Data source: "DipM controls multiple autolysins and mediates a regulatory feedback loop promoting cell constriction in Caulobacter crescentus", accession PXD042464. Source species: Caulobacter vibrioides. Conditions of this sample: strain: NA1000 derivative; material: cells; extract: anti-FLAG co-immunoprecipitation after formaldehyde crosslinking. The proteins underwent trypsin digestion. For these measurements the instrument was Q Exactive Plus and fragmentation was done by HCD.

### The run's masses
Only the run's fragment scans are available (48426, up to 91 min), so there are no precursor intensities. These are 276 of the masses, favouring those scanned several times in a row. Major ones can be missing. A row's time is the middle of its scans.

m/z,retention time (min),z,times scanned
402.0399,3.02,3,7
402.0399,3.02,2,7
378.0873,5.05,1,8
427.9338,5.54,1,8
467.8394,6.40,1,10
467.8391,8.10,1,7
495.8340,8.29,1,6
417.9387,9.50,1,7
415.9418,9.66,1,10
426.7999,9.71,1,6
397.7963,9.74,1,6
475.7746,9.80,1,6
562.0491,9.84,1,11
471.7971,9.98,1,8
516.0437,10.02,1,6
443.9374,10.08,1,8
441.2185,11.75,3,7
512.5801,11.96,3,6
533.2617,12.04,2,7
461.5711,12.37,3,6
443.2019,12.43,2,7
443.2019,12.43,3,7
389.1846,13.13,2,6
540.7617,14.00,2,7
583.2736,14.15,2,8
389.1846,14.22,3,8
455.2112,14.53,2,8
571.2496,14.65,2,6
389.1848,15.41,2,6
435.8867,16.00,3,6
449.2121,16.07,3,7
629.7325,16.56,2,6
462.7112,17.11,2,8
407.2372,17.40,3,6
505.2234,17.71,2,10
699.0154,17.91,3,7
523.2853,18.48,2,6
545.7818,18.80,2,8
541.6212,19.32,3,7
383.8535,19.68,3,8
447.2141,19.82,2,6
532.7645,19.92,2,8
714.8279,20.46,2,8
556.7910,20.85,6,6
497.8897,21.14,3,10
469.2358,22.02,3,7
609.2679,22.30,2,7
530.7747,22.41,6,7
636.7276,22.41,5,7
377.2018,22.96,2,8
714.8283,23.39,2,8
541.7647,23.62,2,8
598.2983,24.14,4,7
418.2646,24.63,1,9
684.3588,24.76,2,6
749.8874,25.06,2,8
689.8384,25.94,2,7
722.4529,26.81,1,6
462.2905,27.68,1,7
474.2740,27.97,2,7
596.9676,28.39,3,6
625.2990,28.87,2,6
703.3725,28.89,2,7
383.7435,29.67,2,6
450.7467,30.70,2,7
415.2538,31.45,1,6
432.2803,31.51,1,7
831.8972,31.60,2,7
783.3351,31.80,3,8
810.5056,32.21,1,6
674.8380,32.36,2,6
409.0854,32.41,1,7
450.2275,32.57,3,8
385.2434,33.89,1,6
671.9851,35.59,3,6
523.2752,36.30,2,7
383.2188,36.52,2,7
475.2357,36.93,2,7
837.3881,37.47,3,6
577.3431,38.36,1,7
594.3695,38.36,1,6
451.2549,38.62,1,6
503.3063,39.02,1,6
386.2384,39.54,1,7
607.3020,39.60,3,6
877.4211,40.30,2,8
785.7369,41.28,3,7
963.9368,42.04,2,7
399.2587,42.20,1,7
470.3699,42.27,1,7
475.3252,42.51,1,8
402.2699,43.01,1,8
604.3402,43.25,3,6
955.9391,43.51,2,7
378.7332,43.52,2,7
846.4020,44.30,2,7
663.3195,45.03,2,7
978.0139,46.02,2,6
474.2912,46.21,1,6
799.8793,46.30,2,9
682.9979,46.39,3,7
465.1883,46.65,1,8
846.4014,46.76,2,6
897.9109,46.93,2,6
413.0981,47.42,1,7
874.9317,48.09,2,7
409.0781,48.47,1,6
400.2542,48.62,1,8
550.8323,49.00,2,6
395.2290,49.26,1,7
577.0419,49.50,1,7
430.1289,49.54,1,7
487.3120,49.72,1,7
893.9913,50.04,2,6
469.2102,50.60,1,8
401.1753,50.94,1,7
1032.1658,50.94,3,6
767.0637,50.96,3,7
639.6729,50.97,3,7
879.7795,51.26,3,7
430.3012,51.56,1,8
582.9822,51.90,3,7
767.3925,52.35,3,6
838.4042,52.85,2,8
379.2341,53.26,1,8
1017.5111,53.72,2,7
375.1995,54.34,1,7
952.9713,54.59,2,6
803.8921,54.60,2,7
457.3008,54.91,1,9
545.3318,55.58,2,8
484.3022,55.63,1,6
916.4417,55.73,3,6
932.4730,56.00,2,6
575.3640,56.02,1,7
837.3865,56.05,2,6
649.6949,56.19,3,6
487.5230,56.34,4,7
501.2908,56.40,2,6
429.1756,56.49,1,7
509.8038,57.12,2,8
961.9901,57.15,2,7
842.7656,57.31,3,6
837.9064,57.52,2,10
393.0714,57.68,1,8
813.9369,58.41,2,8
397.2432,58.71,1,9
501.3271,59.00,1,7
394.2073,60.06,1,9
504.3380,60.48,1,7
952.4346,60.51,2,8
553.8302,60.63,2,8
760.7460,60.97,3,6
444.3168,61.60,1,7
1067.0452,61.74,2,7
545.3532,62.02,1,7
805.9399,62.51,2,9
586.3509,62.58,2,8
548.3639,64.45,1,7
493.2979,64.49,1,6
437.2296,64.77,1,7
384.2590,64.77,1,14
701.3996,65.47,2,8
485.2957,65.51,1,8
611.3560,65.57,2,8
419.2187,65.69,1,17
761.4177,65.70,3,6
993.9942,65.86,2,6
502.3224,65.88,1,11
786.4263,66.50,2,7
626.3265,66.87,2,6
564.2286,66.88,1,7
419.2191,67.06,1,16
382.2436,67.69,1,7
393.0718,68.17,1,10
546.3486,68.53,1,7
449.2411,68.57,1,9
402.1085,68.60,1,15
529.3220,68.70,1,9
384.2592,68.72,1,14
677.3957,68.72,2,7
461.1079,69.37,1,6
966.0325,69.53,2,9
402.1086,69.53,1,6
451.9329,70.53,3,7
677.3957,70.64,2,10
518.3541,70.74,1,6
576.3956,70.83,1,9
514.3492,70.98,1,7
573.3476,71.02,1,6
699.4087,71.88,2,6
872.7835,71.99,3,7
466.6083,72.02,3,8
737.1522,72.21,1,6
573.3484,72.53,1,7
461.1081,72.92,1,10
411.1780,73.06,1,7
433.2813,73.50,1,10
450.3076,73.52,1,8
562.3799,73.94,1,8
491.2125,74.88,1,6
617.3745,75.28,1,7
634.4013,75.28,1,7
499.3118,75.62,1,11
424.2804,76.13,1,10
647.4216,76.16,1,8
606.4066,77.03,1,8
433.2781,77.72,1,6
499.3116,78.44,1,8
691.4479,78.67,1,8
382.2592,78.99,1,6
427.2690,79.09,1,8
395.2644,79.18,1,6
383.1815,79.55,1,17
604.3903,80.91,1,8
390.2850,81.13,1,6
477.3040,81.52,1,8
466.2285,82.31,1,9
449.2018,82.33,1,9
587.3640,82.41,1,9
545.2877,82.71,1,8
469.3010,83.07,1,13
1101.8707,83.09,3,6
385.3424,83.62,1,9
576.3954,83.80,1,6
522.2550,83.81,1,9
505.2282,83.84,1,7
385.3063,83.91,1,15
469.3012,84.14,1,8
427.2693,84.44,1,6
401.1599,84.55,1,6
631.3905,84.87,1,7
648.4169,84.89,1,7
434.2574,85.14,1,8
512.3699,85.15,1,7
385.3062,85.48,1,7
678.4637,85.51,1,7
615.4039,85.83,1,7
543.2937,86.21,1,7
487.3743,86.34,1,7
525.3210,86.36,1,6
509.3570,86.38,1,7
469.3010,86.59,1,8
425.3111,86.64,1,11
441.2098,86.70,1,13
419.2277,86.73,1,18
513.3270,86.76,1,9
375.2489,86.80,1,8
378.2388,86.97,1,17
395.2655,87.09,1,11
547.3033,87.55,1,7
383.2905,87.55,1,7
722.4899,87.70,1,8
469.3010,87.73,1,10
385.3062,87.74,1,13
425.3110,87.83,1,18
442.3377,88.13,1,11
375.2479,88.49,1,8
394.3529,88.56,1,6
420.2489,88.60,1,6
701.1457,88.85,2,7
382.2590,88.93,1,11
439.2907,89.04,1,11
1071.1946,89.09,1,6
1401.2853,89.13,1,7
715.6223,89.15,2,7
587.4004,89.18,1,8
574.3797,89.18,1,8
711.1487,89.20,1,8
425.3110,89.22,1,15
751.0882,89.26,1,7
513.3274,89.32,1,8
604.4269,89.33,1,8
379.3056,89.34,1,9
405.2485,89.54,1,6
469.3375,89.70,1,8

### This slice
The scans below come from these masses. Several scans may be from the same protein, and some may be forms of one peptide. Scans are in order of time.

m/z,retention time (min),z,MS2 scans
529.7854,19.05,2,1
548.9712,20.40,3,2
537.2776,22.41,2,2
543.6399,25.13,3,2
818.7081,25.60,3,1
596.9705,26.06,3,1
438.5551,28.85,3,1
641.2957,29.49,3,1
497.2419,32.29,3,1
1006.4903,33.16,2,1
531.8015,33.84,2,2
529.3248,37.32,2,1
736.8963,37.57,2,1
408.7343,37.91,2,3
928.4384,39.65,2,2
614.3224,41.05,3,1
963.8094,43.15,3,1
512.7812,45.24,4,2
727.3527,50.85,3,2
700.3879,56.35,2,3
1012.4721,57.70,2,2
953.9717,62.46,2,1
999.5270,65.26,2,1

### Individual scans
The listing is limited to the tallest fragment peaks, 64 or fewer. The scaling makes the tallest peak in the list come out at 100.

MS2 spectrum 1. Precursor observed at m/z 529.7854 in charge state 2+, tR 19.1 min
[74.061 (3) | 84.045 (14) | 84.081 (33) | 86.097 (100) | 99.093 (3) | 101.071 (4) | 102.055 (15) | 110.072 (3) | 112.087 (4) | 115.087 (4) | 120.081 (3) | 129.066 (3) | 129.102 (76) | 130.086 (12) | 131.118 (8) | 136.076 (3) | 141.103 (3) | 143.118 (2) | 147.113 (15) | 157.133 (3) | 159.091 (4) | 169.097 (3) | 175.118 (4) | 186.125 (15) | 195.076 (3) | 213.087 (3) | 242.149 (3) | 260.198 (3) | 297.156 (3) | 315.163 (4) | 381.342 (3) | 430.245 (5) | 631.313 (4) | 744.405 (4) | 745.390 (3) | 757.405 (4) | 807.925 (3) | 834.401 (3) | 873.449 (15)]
Marked peaks:
m/z 86.10: imm. L/I
m/z 129.10: y1-H2O
m/z 84.08: imm. K-NH3
m/z 186.13: b2
m/z 102.06: imm. E
m/z 873.45: y7
m/z 147.11: y1
m/z 84.05: imm. E-H2O
m/z 130.09: y1-NH3
m/z 430.25: y3
m/z 159.09: imm. W
m/z 315.16: b3
m/z 631.31: y5
m/z 744.41: y6
m/z 169.10: b2-NH3
m/z 297.16: b3-H2O
Match: GKELSNPWK - 99%
Protein: Propionyl-CoA carboxylase beta chain (CCNA_02054, A0A0H3CB02)

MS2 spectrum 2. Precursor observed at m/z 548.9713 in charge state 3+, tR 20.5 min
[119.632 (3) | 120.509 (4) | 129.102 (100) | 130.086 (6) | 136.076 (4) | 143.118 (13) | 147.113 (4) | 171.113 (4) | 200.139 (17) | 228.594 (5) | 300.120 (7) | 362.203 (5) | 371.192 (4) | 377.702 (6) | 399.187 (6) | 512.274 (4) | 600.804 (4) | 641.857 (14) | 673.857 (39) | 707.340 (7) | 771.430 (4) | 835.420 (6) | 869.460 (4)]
Marked peaks:
m/z 129.10: y1-H2O
m/z 673.86: y12 2+
m/z 641.86: y12-CH4SO 2+
m/z 143.12: a2
m/z 707.34: y6
m/z 300.12: PSD internal
m/z 130.09: y1-NH3
m/z 399.19: PSDV internal
m/z 171.11: b2
m/z 512.27: PSDVL internal
m/z 147.11: y1
Match: VAKPSDVLKEGQM[Oxidation]VK - 90%
Protein: Polyribonucleotide nucleotidyltransferase (pnp, B8GWZ0)

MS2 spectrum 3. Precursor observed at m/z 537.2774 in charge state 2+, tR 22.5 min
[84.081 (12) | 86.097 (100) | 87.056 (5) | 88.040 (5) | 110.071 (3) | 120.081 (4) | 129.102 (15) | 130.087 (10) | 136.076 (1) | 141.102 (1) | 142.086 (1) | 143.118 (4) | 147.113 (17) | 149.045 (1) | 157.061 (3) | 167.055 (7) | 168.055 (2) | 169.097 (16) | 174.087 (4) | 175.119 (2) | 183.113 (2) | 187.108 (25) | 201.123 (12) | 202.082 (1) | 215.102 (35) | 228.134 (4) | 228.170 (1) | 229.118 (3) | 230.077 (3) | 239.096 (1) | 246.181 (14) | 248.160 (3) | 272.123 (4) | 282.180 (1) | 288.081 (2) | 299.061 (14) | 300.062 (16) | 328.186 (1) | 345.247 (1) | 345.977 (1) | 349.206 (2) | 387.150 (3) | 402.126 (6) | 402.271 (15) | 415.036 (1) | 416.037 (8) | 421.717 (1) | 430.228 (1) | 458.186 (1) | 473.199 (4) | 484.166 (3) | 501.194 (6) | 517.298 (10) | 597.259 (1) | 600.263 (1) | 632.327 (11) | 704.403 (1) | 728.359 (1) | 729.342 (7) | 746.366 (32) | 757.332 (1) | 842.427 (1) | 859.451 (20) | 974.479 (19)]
Marked peaks:
m/z 86.10: imm. L/I
m/z 215.10: b2
m/z 746.37: y7
m/z 187.11: a2
m/z 859.45: y8
m/z 974.48: y9
m/z 147.11: y1
m/z 402.27: y4
m/z 129.10: y1-H2O
m/z 246.18: y2
m/z 201.12: DI-CO internal
m/z 84.08: imm. K-NH3
m/z 632.33: y6
m/z 130.09: y1-NH3
m/z 517.30: y5
m/z 729.34: y7-NH3
m/z 402.13: NDDG internal
m/z 88.04: imm. D
m/z 87.06: imm. N
m/z 272.12: DGV internal
m/z 228.13: IN internal
m/z 229.12: DI internal
m/z 387.15: DDGV internal
m/z 230.08: ND internal
m/z 288.08: DDG internal
m/z 228.17: y2-H2O
m/z 202.08: ND-CO internal
m/z 328.19: b3
m/z 458.19: DIND internal
m/z 728.36: y7-H2O
m/z 430.23: y8 2+
m/z 842.43: y8-NH3
m/z 345.25: y3
m/z 421.72: y8-NH3 2+
Match: VDINDDGVVK - 99%
Protein: Polyribonucleotide nucleotidyltransferase (pnp, B8GWZ0)

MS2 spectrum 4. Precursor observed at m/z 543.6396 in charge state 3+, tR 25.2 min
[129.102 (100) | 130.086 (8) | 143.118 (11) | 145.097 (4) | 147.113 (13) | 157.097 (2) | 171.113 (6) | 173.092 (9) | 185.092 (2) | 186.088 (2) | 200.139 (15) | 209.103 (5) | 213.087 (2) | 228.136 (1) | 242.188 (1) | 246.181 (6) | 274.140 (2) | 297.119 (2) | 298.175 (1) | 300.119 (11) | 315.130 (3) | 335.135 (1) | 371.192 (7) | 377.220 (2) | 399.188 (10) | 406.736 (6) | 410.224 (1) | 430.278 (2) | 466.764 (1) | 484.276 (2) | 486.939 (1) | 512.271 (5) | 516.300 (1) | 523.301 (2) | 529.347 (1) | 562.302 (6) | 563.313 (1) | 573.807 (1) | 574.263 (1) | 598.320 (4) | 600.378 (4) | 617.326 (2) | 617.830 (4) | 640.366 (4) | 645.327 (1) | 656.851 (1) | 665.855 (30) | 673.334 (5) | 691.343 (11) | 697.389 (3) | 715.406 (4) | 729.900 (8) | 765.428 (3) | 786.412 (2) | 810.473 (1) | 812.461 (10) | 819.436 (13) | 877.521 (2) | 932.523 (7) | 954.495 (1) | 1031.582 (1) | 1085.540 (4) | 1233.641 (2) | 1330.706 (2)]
Relative to scan 2, this peptide measures about 16.00 Da lighter. The peaks in common include that scan's b2 and y1. Shifted by that mass, divided by the ion's charge: that scan's y6 to 691.34, y12 2+ to 665.86.
Marked peaks:
m/z 129.10: y1-H2O
m/z 665.86: y12 2+
m/z 147.11: y1
m/z 819.44: y7
m/z 691.34: y6
m/z 143.12: a2
m/z 300.12: PSD internal
m/z 399.19: PSDV internal
m/z 729.90: y13 2+
m/z 130.09: y1-NH3
m/z 932.52: y8
m/z 562.30: y5
m/z 246.18: y2
m/z 171.11: b2
m/z 673.33: y6-H2O
m/z 512.27: PSDVL internal
m/z 640.37: PSDVLK internal
m/z 598.32: b6
m/z 315.13: EGQ internal
m/z 765.43: y14 2+
m/z 697.39: b7
m/z 617.33: y11 2+
m/z 377.22: y3
m/z 1233.64: y11
m/z 297.12: EGQ-H2O internal
m/z 1330.71: y12
m/z 486.94: y13 3+
m/z 656.85: y12-H2O 2+
m/z 1031.58: y9
m/z 466.76: y8 2+
m/z 410.22: y7 2+
m/z 810.47: b8
m/z 516.30: y9 2+
m/z 573.81: y10 2+
Match: VAKPSDVLKEGQMVK - 99%
Protein: Polyribonucleotide nucleotidyltransferase (pnp, B8GWZ0)
Probable co-eluting peptide: TATPDAVALAR (2+), giving b2 173.09, b3 274.14, b4 371.19, y4 430.28, y5 529.35, y6 600.38, y7 715.41, y8 812.46

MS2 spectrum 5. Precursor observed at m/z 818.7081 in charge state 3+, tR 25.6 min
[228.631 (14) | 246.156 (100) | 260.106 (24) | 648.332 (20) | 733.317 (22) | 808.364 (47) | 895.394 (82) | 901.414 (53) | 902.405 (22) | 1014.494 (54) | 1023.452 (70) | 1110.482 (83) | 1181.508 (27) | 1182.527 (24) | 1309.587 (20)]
Marked peaks:
m/z 246.16: y2
m/z 1110.48: y11
m/z 895.39: y8
m/z 1023.45: y10
m/z 1014.49: b10
m/z 901.41: b9
m/z 808.36: y7
m/z 1181.51: y12
m/z 260.11: MQ internal
m/z 733.32: b7
m/z 648.33: y6
m/z 1309.59: y13
Match: EAGM[Oxidation]KEAPAIMQASGASC[Carbamidomethyl]TVSDAR - 90%
Protein: Uncharacterized protein (CCNA_00398, A0A0H3C6R0)

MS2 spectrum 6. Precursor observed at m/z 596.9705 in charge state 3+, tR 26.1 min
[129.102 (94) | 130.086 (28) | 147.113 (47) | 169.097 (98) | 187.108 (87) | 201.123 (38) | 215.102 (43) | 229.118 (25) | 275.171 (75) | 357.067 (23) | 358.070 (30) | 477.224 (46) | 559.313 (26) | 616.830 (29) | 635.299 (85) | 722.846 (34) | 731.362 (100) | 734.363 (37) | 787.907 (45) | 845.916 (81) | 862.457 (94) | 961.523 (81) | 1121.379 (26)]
Compared with scan 3, the neutral mass is about 715.35 Da heavier. Recurring here: that scan's b2 and y1. Moved by the same mass, divided by the ion's charge: scan 3's y2 to 961.52 (y10 here), y8 2+ to 787.91 (y16 2+ here).
Marked peaks:
m/z 731.36: y15 2+
m/z 129.10: y1-H2O
m/z 862.46: y9
m/z 187.11: a2
m/z 635.30: y7
m/z 961.52: y10
m/z 275.17: y3
m/z 147.11: y1
m/z 477.22: y5
m/z 787.91: y16 2+
m/z 215.10: b2
m/z 201.12: y2-NH3
m/z 734.36: y8
m/z 722.85: y15-NH3 2+
m/z 616.83: y13 2+
m/z 130.09: y1-NH3
m/z 559.31: y12 2+
m/z 229.12: DI internal
Match: VDINDDGVVKVSASDGAK - 99%
Protein: Polyribonucleotide nucleotidyltransferase (pnp, B8GWZ0)

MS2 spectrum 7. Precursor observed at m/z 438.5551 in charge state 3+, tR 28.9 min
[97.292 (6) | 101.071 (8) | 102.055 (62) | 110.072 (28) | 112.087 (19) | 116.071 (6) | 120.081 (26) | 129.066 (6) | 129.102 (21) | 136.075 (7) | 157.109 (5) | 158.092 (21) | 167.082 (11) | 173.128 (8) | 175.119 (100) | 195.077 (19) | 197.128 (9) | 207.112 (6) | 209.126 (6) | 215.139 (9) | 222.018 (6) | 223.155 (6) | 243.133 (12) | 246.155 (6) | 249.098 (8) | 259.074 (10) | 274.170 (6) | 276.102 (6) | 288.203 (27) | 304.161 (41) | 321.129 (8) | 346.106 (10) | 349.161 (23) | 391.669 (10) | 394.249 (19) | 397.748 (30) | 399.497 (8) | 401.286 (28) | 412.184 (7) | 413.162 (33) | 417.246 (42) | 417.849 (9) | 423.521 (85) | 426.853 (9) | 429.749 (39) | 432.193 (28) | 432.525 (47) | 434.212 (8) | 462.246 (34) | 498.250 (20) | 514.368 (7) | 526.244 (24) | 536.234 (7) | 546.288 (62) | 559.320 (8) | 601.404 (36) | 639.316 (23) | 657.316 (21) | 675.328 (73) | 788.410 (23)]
Marked peaks:
m/z 175.12: y1
m/z 675.33: y5
m/z 546.29: y4
m/z 102.06: imm. E
m/z 417.25: y3
m/z 304.16: y2
m/z 462.25: b4-CH4SO
m/z 413.16: b3
m/z 110.07: imm. H
m/z 526.24: b4
m/z 788.41: y6
m/z 349.16: b3-CH4SO
m/z 657.32: y5-H2O
m/z 158.09: y1-NH3
m/z 498.25: a4
m/z 112.09: imm. R-NH3
m/z 259.07: b2-NH3
m/z 101.07: imm. Q
m/z 276.10: b2
m/z 209.13: y3 2+
m/z 157.11: y1-H2O
Match: M[Oxidation]QHILEELER - 99%
Protein: Propionyl-CoA carboxylase beta chain (CCNA_02054, A0A0H3CB02)

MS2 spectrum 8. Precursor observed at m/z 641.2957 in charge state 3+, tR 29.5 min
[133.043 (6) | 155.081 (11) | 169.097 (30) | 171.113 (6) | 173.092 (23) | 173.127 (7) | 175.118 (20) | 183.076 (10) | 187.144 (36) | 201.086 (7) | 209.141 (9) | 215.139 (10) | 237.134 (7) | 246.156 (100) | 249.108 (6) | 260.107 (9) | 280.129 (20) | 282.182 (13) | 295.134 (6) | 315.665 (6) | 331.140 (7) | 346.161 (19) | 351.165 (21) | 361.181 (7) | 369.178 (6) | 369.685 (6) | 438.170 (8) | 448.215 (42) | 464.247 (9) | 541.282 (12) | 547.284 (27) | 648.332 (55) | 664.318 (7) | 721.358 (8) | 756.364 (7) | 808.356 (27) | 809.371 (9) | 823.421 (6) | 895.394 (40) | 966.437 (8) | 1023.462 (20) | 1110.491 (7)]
Relative to scan 5, this peptide measures about 532.24 Da lighter. Recurring here: scan 5's y2, y6, y7, y8, y10 and y11. Moved by the same mass: that scan's b7 to 201.09 (b2 here), b9 to 369.18 (b4 here).
Marked peaks:
m/z 246.16: y2
m/z 648.33: y6
m/z 448.22: y4
m/z 895.39: y8
m/z 169.10: AP internal
m/z 547.28: y5
m/z 808.36: y7
m/z 173.09: a2
m/z 351.17: b4-H2O
m/z 1023.46: y10
m/z 175.12: y1
m/z 280.13: b3-H2O
m/z 282.18: PAI internal
m/z 541.28: PAIMQ internal
m/z 183.08: b2-H2O
m/z 464.25: b5-H2O
m/z 260.11: MQ internal
m/z 966.44: y9
m/z 1110.49: y11
m/z 361.18: y3
m/z 201.09: b2
m/z 315.67: y6-H2O 2+
m/z 133.04: imm. C(cam)
m/z 369.18: b4
Match: EAPAIMQASGASC[Carbamidomethyl]TVSDAR - 99%
Protein: Uncharacterized protein (CCNA_00398, A0A0H3C6R0)

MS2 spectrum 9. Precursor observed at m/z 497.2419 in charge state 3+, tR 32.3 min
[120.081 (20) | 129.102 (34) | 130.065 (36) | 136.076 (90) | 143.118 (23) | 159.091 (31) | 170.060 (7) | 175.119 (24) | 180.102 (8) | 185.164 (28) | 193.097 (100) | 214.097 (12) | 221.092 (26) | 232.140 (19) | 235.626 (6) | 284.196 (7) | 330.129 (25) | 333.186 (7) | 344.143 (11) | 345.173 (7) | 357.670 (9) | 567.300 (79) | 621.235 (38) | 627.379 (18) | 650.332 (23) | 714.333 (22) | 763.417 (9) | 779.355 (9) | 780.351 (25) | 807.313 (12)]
Marked peaks:
m/z 193.10: a2
m/z 136.08: imm. Y
m/z 567.30: y5
m/z 221.09: b2
m/z 330.13: DDV internal
m/z 175.12: y1
m/z 650.33: y6-CH4SO
m/z 714.33: y6
m/z 344.14: IDD internal
m/z 357.67: y6 2+
m/z 763.42: y7-CH4SO
m/z 333.19: y3
m/z 235.63: y4 2+
Match: GYIDDVIM[Oxidation]PHGTR - 99%
Protein: Propionyl-CoA carboxylase beta chain (CCNA_02054, A0A0H3CB02)

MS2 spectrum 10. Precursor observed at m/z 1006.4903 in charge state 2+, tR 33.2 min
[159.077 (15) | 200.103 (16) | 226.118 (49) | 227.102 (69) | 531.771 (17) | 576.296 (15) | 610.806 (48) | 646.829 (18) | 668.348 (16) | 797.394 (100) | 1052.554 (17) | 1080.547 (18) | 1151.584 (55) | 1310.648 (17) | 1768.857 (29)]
Marked peaks:
m/z 797.39: b7
m/z 227.10: y2-NH3
m/z 1151.58: b11
m/z 226.12: y2-H2O
m/z 610.81: b12-H2O 2+
m/z 1768.86: b18
m/z 1080.55: b10
m/z 1052.55: a10
m/z 531.77: b10-H2O 2+
m/z 200.10: AQ internal
m/z 159.08: AS internal
m/z 576.30: b11 2+
Match: RGGYVYTPSVASAETASAQP - 60%
Protein: Soluble lytic murein transglycosylase SdpA (sdpA, A0A0H3C7P1), if the peptide is right

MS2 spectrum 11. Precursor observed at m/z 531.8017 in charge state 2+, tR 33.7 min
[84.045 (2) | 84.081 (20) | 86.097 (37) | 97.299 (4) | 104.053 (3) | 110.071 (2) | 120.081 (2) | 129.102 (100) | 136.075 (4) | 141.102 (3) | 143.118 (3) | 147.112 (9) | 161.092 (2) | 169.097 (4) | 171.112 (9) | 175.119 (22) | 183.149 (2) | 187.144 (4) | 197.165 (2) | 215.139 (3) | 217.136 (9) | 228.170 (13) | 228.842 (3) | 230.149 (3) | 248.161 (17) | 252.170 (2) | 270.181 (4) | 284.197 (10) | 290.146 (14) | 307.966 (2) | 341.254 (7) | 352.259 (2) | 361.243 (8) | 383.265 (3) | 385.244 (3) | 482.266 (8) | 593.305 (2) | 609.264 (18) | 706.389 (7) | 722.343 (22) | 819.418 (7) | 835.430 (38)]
Marked peaks:
m/z 835.43: y7
m/z 86.10: imm. L/I
m/z 175.12: y1
m/z 722.34: y6
m/z 84.08: imm. K-NH3
m/z 609.26: y5
m/z 290.15: y2
m/z 228.17: b2
m/z 284.20: LLG internal
m/z 171.11: LG internal
m/z 482.27: y8 2+
m/z 341.25: b3
m/z 143.12: LG-CO internal
m/z 120.08: imm. F
Match: VKLLGFDDR - 99%
Protein: Polyribonucleotide nucleotidyltransferase (pnp, B8GWZ0)

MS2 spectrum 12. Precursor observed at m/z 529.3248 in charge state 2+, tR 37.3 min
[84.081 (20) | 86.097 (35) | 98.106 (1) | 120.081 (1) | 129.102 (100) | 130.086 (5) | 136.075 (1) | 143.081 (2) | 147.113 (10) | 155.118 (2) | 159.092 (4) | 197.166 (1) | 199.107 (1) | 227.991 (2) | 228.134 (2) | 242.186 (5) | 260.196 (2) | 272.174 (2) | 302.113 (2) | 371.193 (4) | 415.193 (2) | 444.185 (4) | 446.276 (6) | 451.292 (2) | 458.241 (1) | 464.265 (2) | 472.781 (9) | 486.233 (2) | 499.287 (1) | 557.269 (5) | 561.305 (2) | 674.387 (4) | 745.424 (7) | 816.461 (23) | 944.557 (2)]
Marked peaks:
m/z 129.10: y1-H2O
m/z 86.10: imm. L/I
m/z 816.46: y7
m/z 84.08: imm. K-NH3
m/z 147.11: y1
m/z 472.78: y8 2+
m/z 745.42: y6
m/z 446.28: y3
m/z 130.09: y1-NH3
m/z 242.19: b2
m/z 371.19: AAID internal
m/z 674.39: y5
m/z 159.09: imm. W
m/z 944.56: y8
m/z 561.31: y4
m/z 464.27: y8-NH3 2+
m/z 143.08: AA internal
m/z 302.11: DW internal
m/z 486.23: AIDW internal
m/z 260.20: y2
Match: IKAAIDWIK - 99%
Protein: Polyribonucleotide nucleotidyltransferase (pnp, B8GWZ0)

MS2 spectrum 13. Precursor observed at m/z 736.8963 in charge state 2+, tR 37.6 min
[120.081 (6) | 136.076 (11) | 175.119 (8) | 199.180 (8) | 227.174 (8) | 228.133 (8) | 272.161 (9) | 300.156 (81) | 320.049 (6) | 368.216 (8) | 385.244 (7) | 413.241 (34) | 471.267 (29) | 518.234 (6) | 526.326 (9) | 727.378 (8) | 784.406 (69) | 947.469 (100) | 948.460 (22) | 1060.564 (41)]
Marked peaks:
m/z 947.47: y9
m/z 300.16: b3
m/z 784.41: y8
m/z 1060.56: y10
m/z 413.24: b4
m/z 471.27: y5
m/z 136.08: imm. Y
m/z 526.33: b5
m/z 272.16: a3
m/z 227.17: IL internal
m/z 727.38: y7
m/z 199.18: IL-CO internal
m/z 175.12: y1
m/z 385.24: a4
Match: ADILLYGQQGPAAR - 99%
Protein: Soluble lytic murein transglycosylase SdpA (sdpA, A0A0H3C7P1)

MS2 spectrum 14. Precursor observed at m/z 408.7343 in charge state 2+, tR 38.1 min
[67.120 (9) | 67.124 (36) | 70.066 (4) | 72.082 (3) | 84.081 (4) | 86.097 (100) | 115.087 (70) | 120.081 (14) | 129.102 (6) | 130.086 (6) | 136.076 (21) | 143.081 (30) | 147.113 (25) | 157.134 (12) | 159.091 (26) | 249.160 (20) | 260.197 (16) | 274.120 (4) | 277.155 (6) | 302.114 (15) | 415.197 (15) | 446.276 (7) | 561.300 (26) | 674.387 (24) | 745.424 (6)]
Against scan 12, this peptide measures about 241.18 Da lighter. Shared peaks include scan 12's y1, y2, y3, y4, y5 and y6.
Marked peaks:
m/z 86.10: imm. L/I
m/z 115.09: a2
m/z 143.08: b2
m/z 159.09: imm. W
m/z 561.30: y4
m/z 147.11: y1
m/z 674.39: y5
m/z 260.20: y2
m/z 302.11: DW internal
m/z 415.20: IDW internal
m/z 446.28: y3
m/z 130.09: y1-NH3
m/z 129.10: y1-H2O
m/z 745.42: y6
m/z 84.08: imm. K-NH3
m/z 274.12: DW-CO internal
Match: AAIDWIK - 99%
Protein: Polyribonucleotide nucleotidyltransferase (pnp, B8GWZ0)

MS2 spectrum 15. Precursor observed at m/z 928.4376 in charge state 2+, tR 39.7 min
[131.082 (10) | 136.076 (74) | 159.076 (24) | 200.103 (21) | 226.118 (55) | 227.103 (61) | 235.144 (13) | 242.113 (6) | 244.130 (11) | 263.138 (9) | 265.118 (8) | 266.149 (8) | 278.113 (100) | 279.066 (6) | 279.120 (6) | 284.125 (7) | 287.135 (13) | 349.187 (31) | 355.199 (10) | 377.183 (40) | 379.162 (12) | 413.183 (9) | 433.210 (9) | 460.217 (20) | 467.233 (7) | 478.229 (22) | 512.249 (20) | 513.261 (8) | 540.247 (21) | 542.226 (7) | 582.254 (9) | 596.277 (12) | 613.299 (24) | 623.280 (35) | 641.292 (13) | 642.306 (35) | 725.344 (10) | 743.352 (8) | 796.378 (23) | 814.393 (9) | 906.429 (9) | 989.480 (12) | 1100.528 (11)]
Marked peaks:
m/z 278.11: b3
m/z 136.08: imm. Y
m/z 227.10: y2-NH3
m/z 226.12: y2-H2O
m/z 377.18: b4
m/z 623.28: b6-H2O
m/z 349.19: a4
m/z 613.30: a6
m/z 159.08: AS internal
m/z 200.10: AQ internal
m/z 540.25: b5
m/z 512.25: a5
m/z 641.29: b6
m/z 235.14: YV-CO internal
m/z 287.14: SAQ internal
m/z 244.13: y2
m/z 1100.53: y12-H2O
m/z 131.08: AS-CO internal
m/z 355.20: PSVA internal
m/z 263.14: YV internal
m/z 906.43: b9-H2O
m/z 265.12: YT internal
Match: GGYVYTPSVASAETASAQP - 90%
Protein: Soluble lytic murein transglycosylase SdpA (sdpA, A0A0H3C7P1)

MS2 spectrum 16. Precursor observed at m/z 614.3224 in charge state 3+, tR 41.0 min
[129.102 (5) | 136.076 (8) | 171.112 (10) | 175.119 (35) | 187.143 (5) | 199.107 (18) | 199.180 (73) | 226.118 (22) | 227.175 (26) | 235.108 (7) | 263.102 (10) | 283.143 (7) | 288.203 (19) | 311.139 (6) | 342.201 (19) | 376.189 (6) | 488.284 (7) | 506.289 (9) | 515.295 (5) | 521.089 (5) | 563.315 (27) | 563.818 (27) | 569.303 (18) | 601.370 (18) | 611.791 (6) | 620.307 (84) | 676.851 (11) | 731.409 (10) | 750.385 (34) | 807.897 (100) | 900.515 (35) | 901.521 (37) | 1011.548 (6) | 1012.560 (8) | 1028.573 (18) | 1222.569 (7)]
Marked peaks:
m/z 807.90: y14 2+
m/z 620.31: y11 2+
m/z 199.18: a2
m/z 175.12: y1
m/z 750.39: y13 2+
m/z 227.18: b2
m/z 342.20: b3
m/z 569.30: y5
m/z 676.85: y12 2+
m/z 263.10: DF internal
m/z 1222.57: y11-NH3
m/z 235.11: DF-CO internal
m/z 376.19: IDF internal
m/z 611.79: y11-NH3 2+
Match: LIDFLPSSNREPAPER - 90%
Protein: Propionyl-CoA carboxylase beta chain (CCNA_02054, A0A0H3CB02)

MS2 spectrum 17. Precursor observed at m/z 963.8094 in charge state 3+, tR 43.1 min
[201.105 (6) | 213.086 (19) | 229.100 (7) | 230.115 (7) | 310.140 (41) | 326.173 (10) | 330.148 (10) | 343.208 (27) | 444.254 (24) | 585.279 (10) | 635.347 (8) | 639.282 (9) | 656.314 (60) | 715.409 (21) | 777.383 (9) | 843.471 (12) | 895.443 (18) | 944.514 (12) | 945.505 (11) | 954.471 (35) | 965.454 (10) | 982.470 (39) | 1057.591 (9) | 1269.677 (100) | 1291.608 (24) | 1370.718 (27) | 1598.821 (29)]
Marked peaks:
m/z 1269.68: y12
m/z 656.31: b6
m/z 310.14: PPD internal
m/z 982.47: b10
m/z 954.47: y18 2+
m/z 1598.82: y15
m/z 343.21: y3
m/z 1370.72: y13
m/z 1291.61: b13
m/z 444.25: y4
m/z 715.41: y7
m/z 213.09: PD internal
m/z 895.44: b9
m/z 944.51: y9
m/z 843.47: y8
m/z 330.15: PMT internal
m/z 326.17: PDL internal
m/z 965.45: b10-NH3
m/z 585.28: b5
m/z 1057.59: y10
m/z 639.28: b6-NH3
m/z 635.35: y12 2+
m/z 229.10: PM internal
m/z 230.12: TQ internal
m/z 201.11: b2-H2O
Match: AFTQHAPAASPPDPMTPDLTQSAITPAR - 90%
Protein: Sulfate adenylyltransferase subunit 2 (cysD, A0A0H3C6X6)

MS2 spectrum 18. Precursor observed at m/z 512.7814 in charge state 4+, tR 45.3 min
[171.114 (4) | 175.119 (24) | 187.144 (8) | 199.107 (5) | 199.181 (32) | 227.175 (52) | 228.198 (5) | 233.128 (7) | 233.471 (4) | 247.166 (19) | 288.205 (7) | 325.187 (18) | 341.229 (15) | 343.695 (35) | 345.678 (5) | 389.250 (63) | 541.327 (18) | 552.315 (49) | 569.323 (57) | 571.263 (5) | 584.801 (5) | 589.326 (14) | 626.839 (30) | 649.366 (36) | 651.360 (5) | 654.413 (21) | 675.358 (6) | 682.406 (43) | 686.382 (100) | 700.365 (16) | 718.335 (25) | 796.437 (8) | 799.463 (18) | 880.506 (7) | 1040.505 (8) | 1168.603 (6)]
Marked peaks:
m/z 389.25: y3
m/z 569.32: b5
m/z 552.32: y4
m/z 682.41: b6
m/z 649.37: y5
m/z 626.84: b11 2+
m/z 718.34: PTKEDF internal
m/z 175.12: y1
m/z 654.41: a6
m/z 541.33: a5
m/z 325.19: y5 2+
m/z 341.23: b3
m/z 1040.51: y8
m/z 796.44: y6
m/z 880.51: b8
m/z 288.21: y2
m/z 1168.60: y9
m/z 584.80: y9 2+
m/z 199.11: PT internal
m/z 171.11: PT-CO internal
Match: ALRPMLPTKEDFPYTIR - 99%
Protein: Polyribonucleotide nucleotidyltransferase (pnp, B8GWZ0)

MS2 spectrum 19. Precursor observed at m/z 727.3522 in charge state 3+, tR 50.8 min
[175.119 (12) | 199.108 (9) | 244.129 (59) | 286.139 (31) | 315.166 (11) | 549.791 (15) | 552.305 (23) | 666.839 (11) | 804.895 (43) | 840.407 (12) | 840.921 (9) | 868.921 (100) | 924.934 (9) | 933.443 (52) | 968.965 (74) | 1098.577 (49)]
Marked peaks:
m/z 868.92: y15 2+
m/z 968.97: y17 2+
m/z 244.13: b3
m/z 933.44: y16 2+
m/z 804.90: y13 2+
m/z 552.31: y9 2+
m/z 840.41: y14 2+
m/z 175.12: y1
m/z 315.17: b4
m/z 666.84: y11 2+
m/z 924.93: y16-NH3 2+
Match: SGVAEGAFENDLEAMTQVRR - 90%
Protein: Propionyl-CoA carboxylase beta chain (CCNA_02054, A0A0H3CB02)

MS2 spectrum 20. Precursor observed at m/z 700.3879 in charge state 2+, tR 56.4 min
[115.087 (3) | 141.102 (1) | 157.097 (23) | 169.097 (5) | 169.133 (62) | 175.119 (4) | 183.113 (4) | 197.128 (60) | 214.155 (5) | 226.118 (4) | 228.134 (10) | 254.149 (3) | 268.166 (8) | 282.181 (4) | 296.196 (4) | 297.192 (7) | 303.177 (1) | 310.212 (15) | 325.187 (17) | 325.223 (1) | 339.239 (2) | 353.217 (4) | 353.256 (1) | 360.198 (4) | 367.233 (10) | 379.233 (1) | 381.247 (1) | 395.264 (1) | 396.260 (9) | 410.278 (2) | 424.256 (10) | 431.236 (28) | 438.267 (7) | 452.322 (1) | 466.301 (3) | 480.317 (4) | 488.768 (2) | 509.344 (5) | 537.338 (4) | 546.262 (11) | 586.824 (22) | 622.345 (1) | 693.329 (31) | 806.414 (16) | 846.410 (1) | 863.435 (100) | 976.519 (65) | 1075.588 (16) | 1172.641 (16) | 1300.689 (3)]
Marked peaks:
m/z 863.44: y9
m/z 976.52: y10
m/z 169.13: PV-CO internal
m/z 197.13: PV internal
m/z 693.33: y7
m/z 431.24: y5
m/z 157.10: b2
m/z 586.82: y12 2+
m/z 325.19: b4
m/z 1172.64: y12
m/z 1075.59: y11
m/z 806.41: y8
m/z 310.21: PVI internal
m/z 546.26: y6
m/z 367.23: PVIG internal
m/z 424.26: b5
m/z 228.13: b3
m/z 396.26: a5
m/z 268.17: APV internal
m/z 297.19: a4
m/z 509.34: a6
m/z 169.10: AP internal
m/z 480.32: PVIGL internal
m/z 175.12: y1
m/z 226.12: GAP internal
m/z 360.20: y4
m/z 537.34: b6
m/z 1300.69: y14
m/z 488.77: y10 2+
m/z 846.41: y9-NH3
m/z 141.10: AP-CO internal
m/z 622.35: y13 2+
m/z 381.25: APVI internal
m/z 303.18: y3
Match: VGAPVIGLFDAGGAR - 99%
Protein: Propionyl-CoA carboxylase beta chain (CCNA_02054, A0A0H3CB02)

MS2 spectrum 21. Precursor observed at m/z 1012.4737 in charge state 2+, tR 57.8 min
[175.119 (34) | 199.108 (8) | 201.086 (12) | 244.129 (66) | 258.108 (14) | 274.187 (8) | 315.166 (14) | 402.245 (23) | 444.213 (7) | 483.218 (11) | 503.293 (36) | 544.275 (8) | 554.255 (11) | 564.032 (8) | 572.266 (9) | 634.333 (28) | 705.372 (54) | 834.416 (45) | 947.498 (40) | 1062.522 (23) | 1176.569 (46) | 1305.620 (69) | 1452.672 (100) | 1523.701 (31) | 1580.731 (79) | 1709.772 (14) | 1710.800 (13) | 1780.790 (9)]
Against scan 19, this peptide measures about 156.10 Da lighter. The peaks in common include scan 19's b3, b4 and y1.
Marked peaks:
m/z 1452.67: y12
m/z 1580.73: y14
m/z 1305.62: y11
m/z 244.13: b3
m/z 705.37: y6
m/z 1176.57: y10
m/z 834.42: y7
m/z 947.50: y8
m/z 503.29: y4
m/z 175.12: y1
m/z 1523.70: y13
m/z 634.33: y5
m/z 402.25: y3
m/z 1062.52: y9
m/z 258.11: AEG internal
m/z 315.17: b4
m/z 1709.77: y15
m/z 201.09: AE internal
m/z 483.22: b6-H2O
m/z 554.26: b7-H2O
m/z 1780.79: y16
m/z 572.27: b7
m/z 544.28: a7
m/z 274.19: y2
m/z 444.21: b5
Match: SGVAEGAFENDLEAMTQVR - 99%
Protein: Propionyl-CoA carboxylase beta chain (CCNA_02054, A0A0H3CB02)

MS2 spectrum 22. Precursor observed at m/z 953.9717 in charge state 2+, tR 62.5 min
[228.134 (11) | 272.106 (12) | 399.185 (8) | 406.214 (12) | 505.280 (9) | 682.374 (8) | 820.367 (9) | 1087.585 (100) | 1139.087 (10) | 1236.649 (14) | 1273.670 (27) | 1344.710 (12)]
Marked peaks:
m/z 1087.59: y11
m/z 1273.67: y12
m/z 406.21: y4
m/z 1344.71: y13
m/z 228.13: LN internal
m/z 820.37: b7
m/z 505.28: y5
Match: GDLNYAWPTAEIAVMGAK - 90%
Protein: Propionyl-CoA carboxylase beta chain (CCNA_02054, A0A0H3CB02)

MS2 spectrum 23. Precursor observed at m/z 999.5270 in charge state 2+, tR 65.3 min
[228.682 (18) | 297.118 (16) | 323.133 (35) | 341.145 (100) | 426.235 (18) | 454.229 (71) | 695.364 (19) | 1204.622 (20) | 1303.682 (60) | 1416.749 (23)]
Marked peaks:
m/z 341.15: b3
m/z 454.23: b4
m/z 1303.68: y14
m/z 323.13: b3-H2O
m/z 1416.75: y15
m/z 1204.62: y13
m/z 695.36: b6
m/z 426.24: a4
Match: [Gln->pyro-Glu]-QTQLQIVDTLNTAAAAAGTK - 90%
Protein: Uncharacterized protein (CCNA_00398, A0A0H3C6R0)

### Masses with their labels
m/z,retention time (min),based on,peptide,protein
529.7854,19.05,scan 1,GKELSNPWK,Propionyl-CoA carboxylase beta chain (A0A0H3CB02)
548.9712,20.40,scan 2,VAKPSDVLKEGQM[Oxidation]VK,pnp
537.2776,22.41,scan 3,VDINDDGVVK,pnp
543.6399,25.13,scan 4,VAKPSDVLKEGQMVK,pnp
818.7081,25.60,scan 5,EAGM[Oxidation]KEAPAIMQASGASC[Carbamidomethyl]TVSDAR,Uncharacterized protein (A0A0H3C6R0)
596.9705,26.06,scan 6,VDINDDGVVKVSASDGAK,pnp
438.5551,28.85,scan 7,M[Oxidation]QHILEELER,Propionyl-CoA carboxylase beta chain (A0A0H3CB02)
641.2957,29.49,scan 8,EAPAIMQASGASC[Carbamidomethyl]TVSDAR,Uncharacterized protein (A0A0H3C6R0)
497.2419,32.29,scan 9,GYIDDVIM[Oxidation]PHGTR,Propionyl-CoA carboxylase beta chain (A0A0H3CB02)
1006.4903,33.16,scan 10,RGGYVYTPSVASAETASAQP (uncertain),"sdpA, if the peptide is right"
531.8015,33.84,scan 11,VKLLGFDDR,pnp
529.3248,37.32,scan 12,IKAAIDWIK,pnp
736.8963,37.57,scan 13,ADILLYGQQGPAAR,sdpA
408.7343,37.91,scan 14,AAIDWIK,pnp
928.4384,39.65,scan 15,GGYVYTPSVASAETASAQP,sdpA
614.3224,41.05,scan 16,LIDFLPSSNREPAPER,Propionyl-CoA carboxylase beta chain (A0A0H3CB02)
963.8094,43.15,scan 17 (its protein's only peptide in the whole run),AFTQHAPAASPPDPMTPDLTQSAITPAR,cysD (rests on one peptide)
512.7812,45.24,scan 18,ALRPMLPTKEDFPYTIR,pnp
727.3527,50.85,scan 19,SGVAEGAFENDLEAMTQVRR,Propionyl-CoA carboxylase beta chain (A0A0H3CB02)
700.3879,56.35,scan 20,VGAPVIGLFDAGGAR,Propionyl-CoA carboxylase beta chain (A0A0H3CB02)
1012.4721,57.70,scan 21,SGVAEGAFENDLEAMTQVR,Propionyl-CoA carboxylase beta chain (A0A0H3CB02)
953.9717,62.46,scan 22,GDLNYAWPTAEIAVMGAK,Propionyl-CoA carboxylase beta chain (A0A0H3CB02)
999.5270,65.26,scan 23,[Gln->pyro-Glu]-QTQLQIVDTLNTAAAAAGTK,Uncharacterized protein (A0A0H3C6R0)

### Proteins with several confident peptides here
- Scans 1, 7, 9, 16, 19, 20, 21 and 22: 8 peptides of Propionyl-CoA carboxylase beta chain (CCNA_02054, A0A0H3CB02). These scans cover residues 1-10, 118-132, 221-256, 416-433, 471-483 and 495-503 of its 510 residues.
- Scans 2, 3, 4, 6, 11, 12, 14 and 18: 7 peptides of Polyribonucleotide nucleotidyltransferase (pnp, B8GWZ0). These scans cover residues 412-428, 589-615 and 661-684 of its 712 residues.
- Scans 5, 8 and 23: 3 peptides of Uncharacterized protein (CCNA_00398, A0A0H3C6R0). These scans cover residues 44-67 and 208-227 of its 452 residues.
- Scans 13 and 15: 2 peptides of Soluble lytic murein transglycosylase SdpA (sdpA, A0A0H3C7P1). These scans cover residues 210-223 and 681-699 of its 699 residues. Scan 10 may belong here too.